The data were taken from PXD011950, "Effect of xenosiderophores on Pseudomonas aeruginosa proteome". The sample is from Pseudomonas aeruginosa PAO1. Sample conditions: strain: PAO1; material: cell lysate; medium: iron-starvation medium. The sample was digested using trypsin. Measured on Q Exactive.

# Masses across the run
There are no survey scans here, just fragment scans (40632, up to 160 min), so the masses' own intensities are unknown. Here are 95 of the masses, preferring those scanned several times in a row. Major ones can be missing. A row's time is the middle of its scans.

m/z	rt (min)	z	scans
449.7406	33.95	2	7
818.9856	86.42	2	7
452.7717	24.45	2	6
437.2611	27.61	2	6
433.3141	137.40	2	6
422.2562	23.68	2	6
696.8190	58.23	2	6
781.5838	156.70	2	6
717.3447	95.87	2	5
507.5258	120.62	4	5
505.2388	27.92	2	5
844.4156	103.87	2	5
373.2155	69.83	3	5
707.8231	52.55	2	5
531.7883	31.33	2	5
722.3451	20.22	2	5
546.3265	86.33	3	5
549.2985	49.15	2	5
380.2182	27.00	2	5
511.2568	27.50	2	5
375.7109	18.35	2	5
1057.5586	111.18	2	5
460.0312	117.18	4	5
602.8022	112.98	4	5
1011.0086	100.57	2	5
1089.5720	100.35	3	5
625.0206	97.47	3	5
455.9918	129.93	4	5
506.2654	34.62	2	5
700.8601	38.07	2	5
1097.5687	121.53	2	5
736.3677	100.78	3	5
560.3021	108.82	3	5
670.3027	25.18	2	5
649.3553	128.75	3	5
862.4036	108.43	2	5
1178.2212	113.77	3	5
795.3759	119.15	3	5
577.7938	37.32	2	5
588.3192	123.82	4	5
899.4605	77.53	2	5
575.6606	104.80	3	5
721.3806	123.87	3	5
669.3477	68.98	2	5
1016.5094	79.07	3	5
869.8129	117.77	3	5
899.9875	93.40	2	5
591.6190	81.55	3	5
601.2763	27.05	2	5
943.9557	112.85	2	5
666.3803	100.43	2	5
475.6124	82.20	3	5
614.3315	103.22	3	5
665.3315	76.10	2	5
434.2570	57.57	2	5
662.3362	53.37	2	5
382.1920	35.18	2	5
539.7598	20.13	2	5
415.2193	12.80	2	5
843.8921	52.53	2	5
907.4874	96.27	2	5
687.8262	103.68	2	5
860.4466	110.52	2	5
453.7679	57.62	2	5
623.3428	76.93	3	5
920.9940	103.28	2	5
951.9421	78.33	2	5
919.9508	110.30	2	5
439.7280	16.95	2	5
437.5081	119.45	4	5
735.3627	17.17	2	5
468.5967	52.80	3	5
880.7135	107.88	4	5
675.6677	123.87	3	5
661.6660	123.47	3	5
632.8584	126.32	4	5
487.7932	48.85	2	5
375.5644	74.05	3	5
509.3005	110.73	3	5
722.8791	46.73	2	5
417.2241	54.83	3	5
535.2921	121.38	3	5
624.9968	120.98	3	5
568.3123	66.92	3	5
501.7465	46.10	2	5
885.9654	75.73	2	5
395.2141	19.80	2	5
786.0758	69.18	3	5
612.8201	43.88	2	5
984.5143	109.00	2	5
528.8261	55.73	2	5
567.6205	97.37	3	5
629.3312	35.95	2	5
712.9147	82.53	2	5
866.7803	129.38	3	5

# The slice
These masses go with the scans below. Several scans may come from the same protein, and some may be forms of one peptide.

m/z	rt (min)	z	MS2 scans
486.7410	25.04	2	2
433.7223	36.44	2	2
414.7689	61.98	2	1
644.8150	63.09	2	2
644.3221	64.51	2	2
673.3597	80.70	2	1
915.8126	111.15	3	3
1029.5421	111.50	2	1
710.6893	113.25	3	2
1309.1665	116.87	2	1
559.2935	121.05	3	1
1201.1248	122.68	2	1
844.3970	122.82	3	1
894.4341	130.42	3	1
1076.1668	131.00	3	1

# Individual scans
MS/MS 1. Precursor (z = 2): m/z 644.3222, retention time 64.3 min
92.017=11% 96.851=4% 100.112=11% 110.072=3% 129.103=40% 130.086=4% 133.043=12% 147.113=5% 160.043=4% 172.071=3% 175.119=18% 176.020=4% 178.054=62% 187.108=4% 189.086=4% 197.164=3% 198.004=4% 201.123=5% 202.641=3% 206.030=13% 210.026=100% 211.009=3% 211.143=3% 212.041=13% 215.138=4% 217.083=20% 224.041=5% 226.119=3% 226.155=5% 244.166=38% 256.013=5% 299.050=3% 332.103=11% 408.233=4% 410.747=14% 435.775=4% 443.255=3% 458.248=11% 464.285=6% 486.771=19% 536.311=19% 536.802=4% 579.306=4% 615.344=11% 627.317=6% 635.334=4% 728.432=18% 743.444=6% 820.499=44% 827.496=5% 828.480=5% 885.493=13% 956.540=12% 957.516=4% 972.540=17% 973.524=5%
Best match: NGC[Carbamidomethyl]EVLTNGVPK
ID confidence: secure
What each peak is: 129.103 [y1-H2O], 130.086 [y1-NH3], 133.043 [imm C(cam)], 147.113 [y1], 172.071 [b2], 226.155 [y2-H2O], 244.166 [y2], 332.103 [b3], 615.344 [y6], 728.432 [y7], 827.496 [y8], 956.540 [y9]

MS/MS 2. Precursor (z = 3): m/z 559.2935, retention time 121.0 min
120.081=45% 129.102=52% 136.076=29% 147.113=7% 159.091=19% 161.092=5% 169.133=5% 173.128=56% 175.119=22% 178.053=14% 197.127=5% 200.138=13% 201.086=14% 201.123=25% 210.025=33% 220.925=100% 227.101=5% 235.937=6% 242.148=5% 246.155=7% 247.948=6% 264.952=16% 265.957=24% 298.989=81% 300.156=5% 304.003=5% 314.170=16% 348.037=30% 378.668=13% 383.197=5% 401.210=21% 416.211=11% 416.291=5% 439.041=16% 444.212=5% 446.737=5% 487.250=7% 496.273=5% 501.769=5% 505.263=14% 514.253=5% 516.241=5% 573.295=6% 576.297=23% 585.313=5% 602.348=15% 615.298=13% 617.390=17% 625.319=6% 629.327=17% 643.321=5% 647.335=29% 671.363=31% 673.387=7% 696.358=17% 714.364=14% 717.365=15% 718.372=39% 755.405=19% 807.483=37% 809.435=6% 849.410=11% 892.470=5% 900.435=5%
Best match: TVAEIEALMAAAKSEAA
ID confidence: secure
What each peak is: 161.092 [y2], 173.128 [a2], 201.123 [b2], 300.156 [internal-VAE], 314.170 [internal-AEI], 383.197 [b4-H2O], 416.211 [internal-AKSE], 487.250 [y5-H2O], 496.273 [b5-H2O], 505.263 [y5], 576.297 [y6], 625.319 [b6-H2O], 629.327 [y7-H2O], 643.321 [b6], 647.335 [y7], 696.358 [b7-H2O], 714.364 [b7], 718.372 [y8], 809.435 [b8-H2O], 849.410 [y9]

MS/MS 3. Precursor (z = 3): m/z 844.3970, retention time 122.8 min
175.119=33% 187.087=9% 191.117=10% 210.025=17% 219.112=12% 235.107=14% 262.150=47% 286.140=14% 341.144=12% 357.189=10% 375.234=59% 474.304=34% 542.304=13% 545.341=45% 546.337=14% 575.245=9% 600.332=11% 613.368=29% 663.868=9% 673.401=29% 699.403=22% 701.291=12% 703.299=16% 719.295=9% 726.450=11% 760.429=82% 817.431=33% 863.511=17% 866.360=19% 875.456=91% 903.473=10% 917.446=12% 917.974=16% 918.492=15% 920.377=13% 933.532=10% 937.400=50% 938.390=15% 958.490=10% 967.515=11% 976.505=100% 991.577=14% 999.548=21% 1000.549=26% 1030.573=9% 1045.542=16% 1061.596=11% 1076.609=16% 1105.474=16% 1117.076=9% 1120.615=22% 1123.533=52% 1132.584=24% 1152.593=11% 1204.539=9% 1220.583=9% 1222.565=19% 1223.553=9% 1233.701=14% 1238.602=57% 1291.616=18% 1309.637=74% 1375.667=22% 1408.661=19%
Best match: FASGPDQYAWVADFTDSQAVISR
ID confidence: secure
What each peak is: 175.119 [y1], 191.117 [a2], 219.112 [b2], 235.107 [internal-YA], 262.150 [y2], 286.140 [internal-VAD], 341.144 [internal-PDQ], 357.189 [internal-AWV], 375.234 [y3], 474.304 [y4], 545.341 [y5], 575.245 [b6], 673.401 [y6], 703.299 [b7], 760.429 [y7], 866.360 [b8], 875.456 [y8], 920.377 [b9-NH3], 937.400 [b9], 958.490 [y9-H2O], 976.505 [y9], 1105.474 [b10-H2O], 1204.539 [b11-H2O], 1220.583 [y11-H2O], 1238.602 [y11], 1291.616 [y12-H2O], 1309.637 [y12]

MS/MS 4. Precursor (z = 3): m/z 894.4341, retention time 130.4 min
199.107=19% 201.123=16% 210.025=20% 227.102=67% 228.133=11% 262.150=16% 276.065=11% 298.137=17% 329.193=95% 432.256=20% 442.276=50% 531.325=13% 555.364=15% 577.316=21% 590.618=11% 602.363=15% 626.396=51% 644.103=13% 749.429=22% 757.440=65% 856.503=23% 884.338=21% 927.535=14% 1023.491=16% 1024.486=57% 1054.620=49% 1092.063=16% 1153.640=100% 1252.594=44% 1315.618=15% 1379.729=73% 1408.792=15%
Best match: QDSDFQYLTGFPEPEAVMALIPGR
ID confidence: probable
What each peak is: 199.107 [internal-PE-CO], 227.102 [internal-PE], 298.137 [internal-PEA], 329.193 [y3], 442.276 [y4], 555.364 [y5], 577.316 [y11++], 626.396 [y6], 757.440 [y7], 856.503 [y8], 884.338 [b7], 927.535 [y9], 1153.640 [y11], 1379.729 [y13]

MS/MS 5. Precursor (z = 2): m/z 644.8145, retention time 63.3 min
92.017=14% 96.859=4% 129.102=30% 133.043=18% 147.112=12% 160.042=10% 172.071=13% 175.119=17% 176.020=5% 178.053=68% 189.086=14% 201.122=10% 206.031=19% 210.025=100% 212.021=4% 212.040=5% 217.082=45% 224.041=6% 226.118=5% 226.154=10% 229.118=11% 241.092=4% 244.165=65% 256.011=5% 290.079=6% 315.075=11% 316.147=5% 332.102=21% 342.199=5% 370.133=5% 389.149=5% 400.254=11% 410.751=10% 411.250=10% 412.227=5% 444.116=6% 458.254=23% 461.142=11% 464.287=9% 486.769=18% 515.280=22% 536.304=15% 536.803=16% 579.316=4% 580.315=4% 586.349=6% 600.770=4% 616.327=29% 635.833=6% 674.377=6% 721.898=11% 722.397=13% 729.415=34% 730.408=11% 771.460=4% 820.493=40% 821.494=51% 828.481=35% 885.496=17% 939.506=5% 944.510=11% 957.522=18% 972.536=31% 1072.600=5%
Against scan 1, this peptide measures about 0.98 Da heavier. The peaks in common include scan 1's b2, b3, y1 and y2. Moved by the same mass: scan 1's y6 to 616.327, y7 to 729.415, y8 to 828.481, y9 to 957.522.
Best match: NGC[Carbamidomethyl]EVLTN[Deamidated]GVPK
ID confidence: secure
What each peak is: 129.102 [y1-H2O], 133.043 [imm C(cam)], 147.112 [y1], 172.071 [b2], 226.154 [y2-H2O], 244.165 [y2], 315.075 [b3-NH3], 332.102 [b3], 342.199 [internal-EVL], 389.149 [internal-C[Carbamidomethyl]EV], 400.254 [y4], 444.116 [b4-NH3], 461.142 [b4], 515.280 [y5], 616.327 [y6], 729.415 [y7], 828.481 [y8], 939.506 [y9-H2O], 957.522 [y9]

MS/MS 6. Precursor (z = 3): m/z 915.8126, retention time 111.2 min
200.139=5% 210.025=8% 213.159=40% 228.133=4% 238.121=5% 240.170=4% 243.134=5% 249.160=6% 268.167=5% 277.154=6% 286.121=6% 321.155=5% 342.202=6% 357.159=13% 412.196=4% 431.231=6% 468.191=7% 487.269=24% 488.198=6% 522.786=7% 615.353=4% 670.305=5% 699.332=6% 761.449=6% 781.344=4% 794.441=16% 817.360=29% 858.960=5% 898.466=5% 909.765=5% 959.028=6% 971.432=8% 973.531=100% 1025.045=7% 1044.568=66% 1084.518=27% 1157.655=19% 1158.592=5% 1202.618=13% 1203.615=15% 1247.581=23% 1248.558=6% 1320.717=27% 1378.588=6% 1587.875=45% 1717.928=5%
Best match: VLEPGMAMTVEPGIYIAPDNTTVAKK
ID confidence: probable
What each peak is: 200.139 [internal-AK], 213.159 [b2], 243.134 [internal-LE], 249.160 [internal-IY-CO], 268.167 [internal-PGI], 277.154 [internal-IY], 286.121 [internal-PGM], 342.202 [b3], 357.159 [internal-PGMA], 431.231 [internal-PGIY], 487.269 [y9++], 488.198 [internal-PGMAM], 522.786 [y10++], 615.353 [internal-PGIYIA], 761.449 [y7], 794.441 [y15++], 858.960 [y16++], 959.028 [y18++], 973.531 [y9], 1044.568 [y10], 1157.655 [y11], 1202.618 [y23++], 1320.717 [y12], 1587.875 [y15]

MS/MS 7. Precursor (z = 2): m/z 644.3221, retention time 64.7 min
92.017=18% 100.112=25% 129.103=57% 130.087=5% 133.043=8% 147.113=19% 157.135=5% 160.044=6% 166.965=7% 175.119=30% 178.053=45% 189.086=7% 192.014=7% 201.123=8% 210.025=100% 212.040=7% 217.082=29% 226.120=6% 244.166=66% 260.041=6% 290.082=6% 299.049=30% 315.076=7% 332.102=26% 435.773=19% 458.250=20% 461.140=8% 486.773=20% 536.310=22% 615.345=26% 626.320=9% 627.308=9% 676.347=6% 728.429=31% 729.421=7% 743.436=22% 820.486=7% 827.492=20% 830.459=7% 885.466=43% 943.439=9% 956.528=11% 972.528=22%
Same precursor as scan 1 and at about the same time. Recurring here: that scan's b3, y1, y2, y6, y7, y8 and y9.
Best match: NGC[Carbamidomethyl]EVLTNGVPK
ID confidence: secure
What each peak is: 129.103 [y1-H2O], 130.087 [y1-NH3], 133.043 [imm C(cam)], 147.113 [y1], 244.166 [y2], 315.076 [b3-NH3], 332.102 [b3], 461.140 [b4], 615.345 [y6], 728.429 [y7], 827.492 [y8], 956.528 [y9]

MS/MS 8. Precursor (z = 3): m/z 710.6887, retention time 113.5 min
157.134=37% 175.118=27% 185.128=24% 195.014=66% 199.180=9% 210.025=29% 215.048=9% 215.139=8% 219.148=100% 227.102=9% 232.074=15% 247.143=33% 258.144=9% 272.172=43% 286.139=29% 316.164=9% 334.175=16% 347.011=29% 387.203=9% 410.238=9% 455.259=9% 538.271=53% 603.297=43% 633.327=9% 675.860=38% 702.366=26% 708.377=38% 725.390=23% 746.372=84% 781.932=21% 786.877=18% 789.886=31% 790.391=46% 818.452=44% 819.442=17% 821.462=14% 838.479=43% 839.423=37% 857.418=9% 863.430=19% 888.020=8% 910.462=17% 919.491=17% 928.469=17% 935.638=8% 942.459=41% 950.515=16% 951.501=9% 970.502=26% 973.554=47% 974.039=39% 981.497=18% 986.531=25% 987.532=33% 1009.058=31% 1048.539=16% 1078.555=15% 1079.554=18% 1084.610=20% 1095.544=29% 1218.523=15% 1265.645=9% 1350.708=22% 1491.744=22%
Best match: FVSAFSPEGINAAHVGAWNR
ID confidence: secure
What each peak is: 175.118 [y1], 219.148 [a2], 247.143 [b2], 258.144 [internal-VSA], 316.164 [b3-H2O], 334.175 [b3], 387.203 [b4-H2O], 603.297 [y5], 633.327 [y12++], 702.366 [y6], 746.372 [y14++], 789.886 [y15++], 790.391 [y15++ iso1], 839.423 [y7], 863.430 [y16++], 910.462 [y8], 942.459 [y18++], 981.497 [y9], 1095.544 [y10], 1265.645 [y12], 1491.744 [y14]
Looks chimeric with: GLMAKPDGSIIETPITANFR/3 at m/z 711.05, with 818.452 [y7], 857.418 [b9], 919.491 [y8], 970.502 [b10], 1048.539 [y9]

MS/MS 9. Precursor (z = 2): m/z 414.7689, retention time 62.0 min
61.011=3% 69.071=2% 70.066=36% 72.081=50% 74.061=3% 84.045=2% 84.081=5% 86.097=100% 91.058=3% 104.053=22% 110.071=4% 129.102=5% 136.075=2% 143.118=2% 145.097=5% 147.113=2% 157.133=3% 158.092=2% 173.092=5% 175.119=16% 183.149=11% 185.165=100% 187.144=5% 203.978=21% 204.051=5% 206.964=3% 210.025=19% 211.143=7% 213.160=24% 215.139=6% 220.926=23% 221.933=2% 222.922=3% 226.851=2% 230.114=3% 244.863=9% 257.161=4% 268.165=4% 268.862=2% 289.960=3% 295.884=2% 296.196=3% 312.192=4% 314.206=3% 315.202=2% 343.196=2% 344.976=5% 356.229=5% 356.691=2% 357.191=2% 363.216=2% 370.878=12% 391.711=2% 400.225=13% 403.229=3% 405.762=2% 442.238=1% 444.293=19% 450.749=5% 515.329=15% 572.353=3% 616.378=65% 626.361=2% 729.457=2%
Best match: VITAGLVR
ID confidence: secure
What each peak is: 72.081 [imm V], 74.061 [imm T], 86.097 [imm L/I], 145.097 [internal-TA-CO], 158.092 [y1-NH3], 173.092 [internal-TA], 175.119 [y1], 185.165 [a2], 187.144 [internal-IT-CO], 213.160 [b2], 215.139 [internal-IT], 230.114 [internal-TAG], 257.161 [y2-NH3], 296.196 [b3-H2O], 314.206 [b3], 343.196 [internal-ITAG], 356.229 [y7-H2O++], 405.762 [precursor-H2O++], 444.293 [y4], 515.329 [y5], 616.378 [y6], 729.457 [y7]

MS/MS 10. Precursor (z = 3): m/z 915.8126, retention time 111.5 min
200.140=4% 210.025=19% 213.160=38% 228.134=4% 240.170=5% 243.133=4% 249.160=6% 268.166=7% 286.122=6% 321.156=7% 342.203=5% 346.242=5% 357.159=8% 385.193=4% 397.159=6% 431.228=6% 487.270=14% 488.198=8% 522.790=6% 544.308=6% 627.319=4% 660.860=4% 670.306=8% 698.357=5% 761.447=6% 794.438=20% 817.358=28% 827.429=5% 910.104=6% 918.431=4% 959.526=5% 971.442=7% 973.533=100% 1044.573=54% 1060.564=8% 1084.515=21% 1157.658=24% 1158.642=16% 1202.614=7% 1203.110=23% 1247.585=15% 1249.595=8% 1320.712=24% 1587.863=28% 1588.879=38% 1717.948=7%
Same precursor as scan 6 and at about the same time. Recurring here: scan 6's y9++, y10, y10++, y11, y12, y15, y15++ and y23++.
Best match: VLEPGMAMTVEPGIYIAPDNTTVAKK
ID confidence: probable
What each peak is: 200.140 [internal-AK], 213.160 [b2], 243.133 [internal-LE], 268.166 [internal-PGI], 286.122 [internal-PGM], 342.203 [b3], 346.242 [y3], 357.159 [internal-PGMA], 431.228 [internal-PGIY], 487.270 [y9++], 488.198 [internal-PGMAM], 522.790 [y10++], 627.319 [b6], 660.860 [y12++], 698.357 [b7], 761.447 [y7], 794.438 [y15++], 973.533 [y9], 1044.573 [y10], 1157.658 [y11], 1202.614 [y23++], 1320.712 [y12], 1587.863 [y15], 1588.879 [y15 iso1]

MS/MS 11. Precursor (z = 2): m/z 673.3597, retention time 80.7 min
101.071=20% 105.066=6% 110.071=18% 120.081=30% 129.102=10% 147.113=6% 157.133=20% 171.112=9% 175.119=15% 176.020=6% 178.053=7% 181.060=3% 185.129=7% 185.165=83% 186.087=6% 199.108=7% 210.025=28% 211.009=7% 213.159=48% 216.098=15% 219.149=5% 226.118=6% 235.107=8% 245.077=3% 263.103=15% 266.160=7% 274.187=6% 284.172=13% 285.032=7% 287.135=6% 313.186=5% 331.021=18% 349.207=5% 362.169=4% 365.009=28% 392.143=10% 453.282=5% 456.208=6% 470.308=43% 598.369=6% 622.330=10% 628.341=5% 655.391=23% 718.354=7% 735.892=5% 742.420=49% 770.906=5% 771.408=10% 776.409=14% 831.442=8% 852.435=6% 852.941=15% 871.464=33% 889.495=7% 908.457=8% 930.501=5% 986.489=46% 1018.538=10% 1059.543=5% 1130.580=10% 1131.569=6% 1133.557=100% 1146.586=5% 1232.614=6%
Best match: IVFDESGQPVVR
ID confidence: secure
What each peak is: 101.071 [imm Q], 120.081 [imm F], 175.119 [y1], 185.165 [a2], 186.087 [internal-GQ], 213.159 [b2], 226.118 [internal-QP], 235.107 [internal-FD-CO], 245.077 [internal-DE], 263.103 [internal-FD], 274.187 [y2], 362.169 [internal-VFD], 392.143 [internal-FDE], 453.282 [y4-NH3], 470.308 [y4], 598.369 [y5], 655.391 [y6], 742.420 [y7], 871.464 [y8], 986.489 [y9], 1133.557 [y10]
Looks chimeric with: TPQEIANELTTK/2 at m/z 672.85, with 147.113 [y1], 199.108 [b2], 349.207 [y3], 456.208 [b4], 889.495 [y8], 1018.538 [y9]

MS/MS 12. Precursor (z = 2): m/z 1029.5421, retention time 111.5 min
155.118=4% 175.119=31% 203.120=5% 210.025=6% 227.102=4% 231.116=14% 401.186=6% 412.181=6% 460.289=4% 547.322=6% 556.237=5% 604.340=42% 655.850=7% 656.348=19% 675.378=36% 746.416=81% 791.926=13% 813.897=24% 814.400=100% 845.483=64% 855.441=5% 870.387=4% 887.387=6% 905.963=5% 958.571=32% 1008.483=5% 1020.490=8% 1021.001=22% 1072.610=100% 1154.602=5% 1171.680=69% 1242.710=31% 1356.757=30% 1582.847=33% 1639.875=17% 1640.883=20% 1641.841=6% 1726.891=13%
Best match: VMTSGPENAVNLVAAGSTLAR
ID confidence: probable
What each peak is: 175.119 [y1], 203.120 [a2], 227.102 [internal-PE], 231.116 [b2], 401.186 [b4-H2O], 412.181 [internal-PENA], 460.289 [y4], 547.322 [y5], 604.340 [y6], 675.378 [y7], 746.416 [y8], 791.926 [y16++], 845.483 [y9], 855.441 [y18-NH3++], 887.387 [b9], 905.963 [y19-NH3++], 958.571 [y10], 1072.610 [y11], 1171.680 [y12], 1242.710 [y13], 1356.757 [y14], 1582.847 [y16], 1639.875 [y17], 1640.883 [y17 iso1], 1726.891 [y18]

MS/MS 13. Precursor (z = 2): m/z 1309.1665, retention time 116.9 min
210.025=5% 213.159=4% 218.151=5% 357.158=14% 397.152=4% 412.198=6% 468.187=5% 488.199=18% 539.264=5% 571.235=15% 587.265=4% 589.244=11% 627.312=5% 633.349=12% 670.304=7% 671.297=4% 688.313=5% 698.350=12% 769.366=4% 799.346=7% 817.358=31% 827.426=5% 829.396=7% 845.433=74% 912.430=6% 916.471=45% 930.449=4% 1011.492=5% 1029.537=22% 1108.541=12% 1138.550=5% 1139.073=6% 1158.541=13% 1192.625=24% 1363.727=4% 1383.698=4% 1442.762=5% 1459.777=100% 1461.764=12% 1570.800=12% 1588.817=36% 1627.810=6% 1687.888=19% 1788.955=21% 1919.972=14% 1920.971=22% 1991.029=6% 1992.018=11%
Against scan 6, the neutral mass is about 128.10 Da lighter. Shared peaks include that scan's b2. Moved by the same mass: scan 6's y7 to 633.349 (y6 here), y9 to 845.433 (y8 here), y10 to 916.471 (y9 here), y11 to 1029.537 (y10 here), y12 to 1192.625 (y11 here).
Best match: VLEPGMAMTVEPGIYIAPDNTTVAK
ID confidence: secure
What each peak is: 213.159 [b2], 218.151 [y2], 357.158 [internal-PGMA], 488.199 [internal-PGMAM], 589.244 [internal-PGMAMT], 627.312 [b6], 633.349 [y6], 698.350 [b7], 827.426 [y8-H2O], 829.396 [b8], 845.433 [y8], 912.430 [b9-H2O], 916.471 [y9], 930.449 [b9], 1011.492 [b10-H2O], 1029.537 [y10], 1138.550 [y22++], 1158.541 [b11], 1192.625 [y11], 1442.762 [y14-NH3], 1459.777 [y14], 1570.800 [y15-H2O], 1588.817 [y15], 1687.888 [y16], 1788.955 [y17], 1919.972 [y18], 1920.971 [y18 iso1], 1991.029 [y19], 1992.018 [y19 iso1]

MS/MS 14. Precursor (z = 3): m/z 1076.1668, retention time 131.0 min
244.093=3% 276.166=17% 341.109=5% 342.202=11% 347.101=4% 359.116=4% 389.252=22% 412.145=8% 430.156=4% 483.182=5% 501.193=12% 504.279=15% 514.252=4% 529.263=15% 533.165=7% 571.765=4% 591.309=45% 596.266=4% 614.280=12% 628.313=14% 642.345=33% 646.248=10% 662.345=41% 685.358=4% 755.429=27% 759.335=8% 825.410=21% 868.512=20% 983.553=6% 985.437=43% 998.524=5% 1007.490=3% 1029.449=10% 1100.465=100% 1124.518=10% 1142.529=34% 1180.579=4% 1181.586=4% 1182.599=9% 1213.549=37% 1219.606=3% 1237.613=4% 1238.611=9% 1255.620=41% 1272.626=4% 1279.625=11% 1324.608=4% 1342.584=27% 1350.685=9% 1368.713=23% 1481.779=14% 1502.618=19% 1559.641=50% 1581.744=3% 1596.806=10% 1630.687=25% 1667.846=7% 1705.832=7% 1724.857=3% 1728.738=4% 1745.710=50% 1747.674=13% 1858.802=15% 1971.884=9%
Best match: ENDAAIKDGDLILIDAGC[Carbamidomethyl]EIDC[Carbamidomethyl]YASDITR
ID confidence: secure
What each peak is: 244.093 [b2], 276.166 [y2], 341.109 [b3-H2O], 342.202 [internal-DLI], 347.101 [internal-GC[Carbamidomethyl]E], 359.116 [b3], 389.252 [y3], 412.145 [b4-H2O], 430.156 [b4], 483.182 [b5-H2O], 501.193 [b5], 504.279 [y4], 571.765 [b11++], 591.309 [y5], 596.266 [b6-H2O], 614.280 [b6], 628.313 [b12++], 662.345 [y6], 825.410 [y7], 985.437 [y8], 1007.490 [b19++], 1029.449 [b10], 1100.465 [y9], 1124.518 [b11-H2O], 1142.529 [b11], 1213.549 [y10], 1237.613 [b12-H2O], 1255.620 [b12], 1342.584 [y11], 1350.685 [b13-H2O], 1368.713 [b13], 1481.779 [b14], 1502.618 [y12], 1559.641 [y13], 1596.806 [b15], 1630.687 [y14], 1667.846 [b16], 1724.857 [b17], 1745.710 [y15], 1858.802 [y16], 1971.884 [y17]

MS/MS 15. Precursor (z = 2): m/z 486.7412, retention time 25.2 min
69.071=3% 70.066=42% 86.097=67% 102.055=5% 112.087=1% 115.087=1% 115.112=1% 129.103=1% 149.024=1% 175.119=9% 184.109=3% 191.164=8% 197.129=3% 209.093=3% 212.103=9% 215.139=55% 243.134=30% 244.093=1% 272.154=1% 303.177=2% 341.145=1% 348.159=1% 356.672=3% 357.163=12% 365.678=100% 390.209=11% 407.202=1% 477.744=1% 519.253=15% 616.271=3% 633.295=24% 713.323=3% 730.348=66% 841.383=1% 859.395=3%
Best match: IEPNESQR
ID confidence: secure
What each peak is: 70.066 [imm P], 86.097 [imm L/I], 102.055 [imm E], 112.087 [imm R-NH3], 175.119 [y1], 184.109 [internal-PN-CO], 212.103 [internal-PN], 215.139 [a2], 243.134 [b2], 244.093 [internal-NE], 303.177 [y2], 341.145 [internal-EPN], 356.672 [y6-H2O++], 357.163 [y6-NH3++], 365.678 [y6++], 390.209 [y3], 519.253 [y4], 616.271 [y5-NH3], 633.295 [y5], 713.323 [y6-NH3], 730.348 [y6], 841.383 [y7-H2O], 859.395 [y7]

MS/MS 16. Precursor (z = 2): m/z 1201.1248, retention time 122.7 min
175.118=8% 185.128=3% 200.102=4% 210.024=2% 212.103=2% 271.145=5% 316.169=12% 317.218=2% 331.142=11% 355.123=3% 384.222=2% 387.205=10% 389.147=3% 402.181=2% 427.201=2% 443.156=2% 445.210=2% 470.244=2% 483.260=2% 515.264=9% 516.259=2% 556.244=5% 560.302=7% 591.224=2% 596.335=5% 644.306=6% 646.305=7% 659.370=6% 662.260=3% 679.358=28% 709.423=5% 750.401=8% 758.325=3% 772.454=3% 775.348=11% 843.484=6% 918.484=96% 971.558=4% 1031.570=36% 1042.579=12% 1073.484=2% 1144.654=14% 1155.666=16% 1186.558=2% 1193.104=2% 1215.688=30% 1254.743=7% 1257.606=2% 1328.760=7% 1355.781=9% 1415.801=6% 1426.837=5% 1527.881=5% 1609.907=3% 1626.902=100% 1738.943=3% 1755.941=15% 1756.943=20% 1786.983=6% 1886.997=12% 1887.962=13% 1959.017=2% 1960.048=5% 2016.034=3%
Best match: ALMAQMEPNSIAILPAAPMYIR
ID confidence: secure
What each peak is: 175.118 [y1], 185.128 [b2], 200.102 [internal-AQ], 212.103 [internal-PN], 316.169 [b3], 331.142 [internal-MAQ], 387.205 [b4], 389.147 [internal-QME], 515.264 [b5], 596.335 [internal-PNSIAI], 646.305 [b6], 679.358 [y5], 750.401 [y6], 758.325 [b7-NH3], 775.348 [b7], 918.484 [y8], 1031.570 [y9], 1073.484 [b10], 1144.654 [y10], 1186.558 [b11], 1215.688 [y11], 1257.606 [b12], 1328.760 [y12], 1415.801 [y13], 1626.902 [y15], 1755.941 [y16], 1756.943 [y16 iso1], 1886.997 [y17]
Looks chimeric with: ANDAAGDGTTTATVLAQAIVNEGLK/2 at m/z 1201.12, with 317.218 [y3], 560.302 [y5], 659.370 [y6], 772.454 [y7], 1155.666 [y11], 1254.743 [y12], 1355.781 [y13], 1527.881 [y15], 1786.983 [y18]

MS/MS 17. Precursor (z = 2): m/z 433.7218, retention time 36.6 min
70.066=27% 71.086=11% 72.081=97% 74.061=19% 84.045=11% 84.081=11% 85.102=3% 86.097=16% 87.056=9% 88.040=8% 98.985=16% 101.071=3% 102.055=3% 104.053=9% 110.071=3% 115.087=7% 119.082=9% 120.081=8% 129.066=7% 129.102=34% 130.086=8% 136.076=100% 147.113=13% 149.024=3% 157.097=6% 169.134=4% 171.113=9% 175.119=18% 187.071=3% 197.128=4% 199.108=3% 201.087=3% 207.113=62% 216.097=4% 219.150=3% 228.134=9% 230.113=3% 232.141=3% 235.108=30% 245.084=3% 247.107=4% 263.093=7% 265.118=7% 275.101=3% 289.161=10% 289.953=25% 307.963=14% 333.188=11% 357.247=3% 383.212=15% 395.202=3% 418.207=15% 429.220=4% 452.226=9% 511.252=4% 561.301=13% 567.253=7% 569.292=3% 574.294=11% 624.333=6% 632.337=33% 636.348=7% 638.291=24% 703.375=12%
Best match: YAAEVSAR
ID confidence: secure
What each peak is: 72.081 [imm V], 84.045 [imm E-H2O], 102.055 [imm E], 136.076 [imm Y], 175.119 [y1], 201.087 [internal-AE], 207.113 [a2], 235.108 [b2], 333.188 [y3], 561.301 [y5], 632.337 [y6], 703.375 [y7]
Looks chimeric with: AGVADNYR/2 at m/z 433.21, with 129.066 [b2], 228.134 [b3], 452.226 [y3], 567.253 [y4], 638.291 [y5]

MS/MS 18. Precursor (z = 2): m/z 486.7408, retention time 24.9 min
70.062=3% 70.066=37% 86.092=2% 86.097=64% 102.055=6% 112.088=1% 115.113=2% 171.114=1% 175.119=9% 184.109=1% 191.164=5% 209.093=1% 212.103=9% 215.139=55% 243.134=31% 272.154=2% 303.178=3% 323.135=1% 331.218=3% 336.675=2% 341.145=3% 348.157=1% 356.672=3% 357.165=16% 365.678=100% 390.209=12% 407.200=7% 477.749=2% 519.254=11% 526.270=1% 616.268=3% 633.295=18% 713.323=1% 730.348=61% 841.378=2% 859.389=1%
Same precursor as scan 15 and at about the same time. Shared peaks include that scan's y1, y2, y3, y4, y5, y6, y6++ and y7.
Best match: IEPNESQR
ID confidence: secure
What each peak is: 70.066 [imm P], 86.097 [imm L/I], 102.055 [imm E], 112.088 [imm R-NH3], 175.119 [y1], 184.109 [internal-PN-CO], 212.103 [internal-PN], 215.139 [a2], 243.134 [b2], 303.178 [y2], 323.135 [internal-EPN-H2O], 341.145 [internal-EPN], 356.672 [y6-H2O++], 357.165 [y6-NH3++], 365.678 [y6++], 390.209 [y3], 519.254 [y4], 616.268 [y5-NH3], 633.295 [y5], 713.323 [y6-NH3], 730.348 [y6], 841.378 [y7-H2O], 859.389 [y7]

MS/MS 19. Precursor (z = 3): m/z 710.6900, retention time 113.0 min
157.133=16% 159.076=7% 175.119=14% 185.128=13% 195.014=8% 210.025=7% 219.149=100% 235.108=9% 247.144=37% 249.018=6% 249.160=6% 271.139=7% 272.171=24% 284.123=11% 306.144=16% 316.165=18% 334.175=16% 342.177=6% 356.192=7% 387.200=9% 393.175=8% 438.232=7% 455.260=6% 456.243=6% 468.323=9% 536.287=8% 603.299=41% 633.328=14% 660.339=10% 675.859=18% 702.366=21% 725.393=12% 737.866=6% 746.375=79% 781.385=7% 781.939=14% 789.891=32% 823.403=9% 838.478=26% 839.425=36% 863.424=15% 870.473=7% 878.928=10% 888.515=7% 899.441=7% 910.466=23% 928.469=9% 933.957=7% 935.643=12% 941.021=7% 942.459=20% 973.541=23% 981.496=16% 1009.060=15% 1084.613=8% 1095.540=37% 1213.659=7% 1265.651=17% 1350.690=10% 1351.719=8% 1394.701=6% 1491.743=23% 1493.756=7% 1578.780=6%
The same precursor as scan 8 and at about the same time. Recurring here: that scan's y10, y12, y12++, y14, y14++, y15++, y16++ and y18++.
Best match: FVSAFSPEGINAAHVGAWNR
ID confidence: secure
What each peak is: 159.076 [internal-SA], 175.119 [y1], 219.149 [a2], 235.108 [internal-FS], 247.144 [b2], 284.123 [internal-PEG], 306.144 [internal-SAF], 316.165 [b3-H2O], 334.175 [b3], 356.192 [internal-GINA], 387.200 [b4-H2O], 393.175 [internal-SAFS], 603.299 [y5], 633.328 [y12++], 702.366 [y6], 737.866 [y14-NH3++], 746.375 [y14++], 781.385 [y15-NH3++], 789.891 [y15++], 839.425 [y7], 863.424 [y16++], 910.466 [y8], 942.459 [y18++], 981.496 [y9], 1095.540 [y10], 1265.651 [y12], 1394.701 [y13], 1491.743 [y14], 1578.780 [y15]

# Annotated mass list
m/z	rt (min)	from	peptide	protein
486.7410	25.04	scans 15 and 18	IEPNESQR	Gp7 (A0A367MFW0)
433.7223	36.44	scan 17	YAAEVSAR	pepP
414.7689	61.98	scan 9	VITAGLVR	pepP
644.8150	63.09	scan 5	NGC[Carbamidomethyl]EVLTN[Deamidated]GVPK	pepP
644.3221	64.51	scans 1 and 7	NGC[Carbamidomethyl]EVLTNGVPK	pepP
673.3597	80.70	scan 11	IVFDESGQPVVR	Gp7 (A0A367MFW0)
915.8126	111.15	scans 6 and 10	VLEPGMAMTVEPGIYIAPDNTTVAKK	pepP
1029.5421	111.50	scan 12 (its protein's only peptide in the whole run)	VMTSGPENAVNLVAAGSTLAR	Probable enoyl-CoA hydratase/isomerase (Q9I2Y9) (rests on one peptide)
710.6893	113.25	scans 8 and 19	FVSAFSPEGINAAHVGAWNR	Gp7 (A0A367MFW0)
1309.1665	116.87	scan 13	VLEPGMAMTVEPGIYIAPDNTTVAK	pepP
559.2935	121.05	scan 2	TVAEIEALMAAAKSEAA	pepP
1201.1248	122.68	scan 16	ALMAQMEPNSIAILPAAPMYIR	pepP
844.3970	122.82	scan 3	FASGPDQYAWVADFTDSQAVISR	Gp7 (A0A367MFW0)
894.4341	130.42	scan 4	QDSDFQYLTGFPEPEAVMALIPGR	pepP
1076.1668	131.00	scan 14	ENDAAIKDGDLILIDAGC[Carbamidomethyl]EIDC[Carbamidomethyl]YASDITR	pepP

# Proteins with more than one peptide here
- Scans 1, 2, 4, 5, 6, 7, 9, 10, 13, 14, 16 and 17: 9 peptides of Xaa-Pro aminopeptidase (pepP, Q9HTW6). These scans cover residues 15-36, 46-69, 186-193, 246-274, 320-327, 374-399 and 416-444 of its 444 residues.
- Scans 3, 8, 11, 15, 18 and 19: 4 peptides of Gp7 (DT376_03335, A0A367MFW0). These scans cover residues 73-92, 148-155, 226-248 and 265-276 of its 425 residues.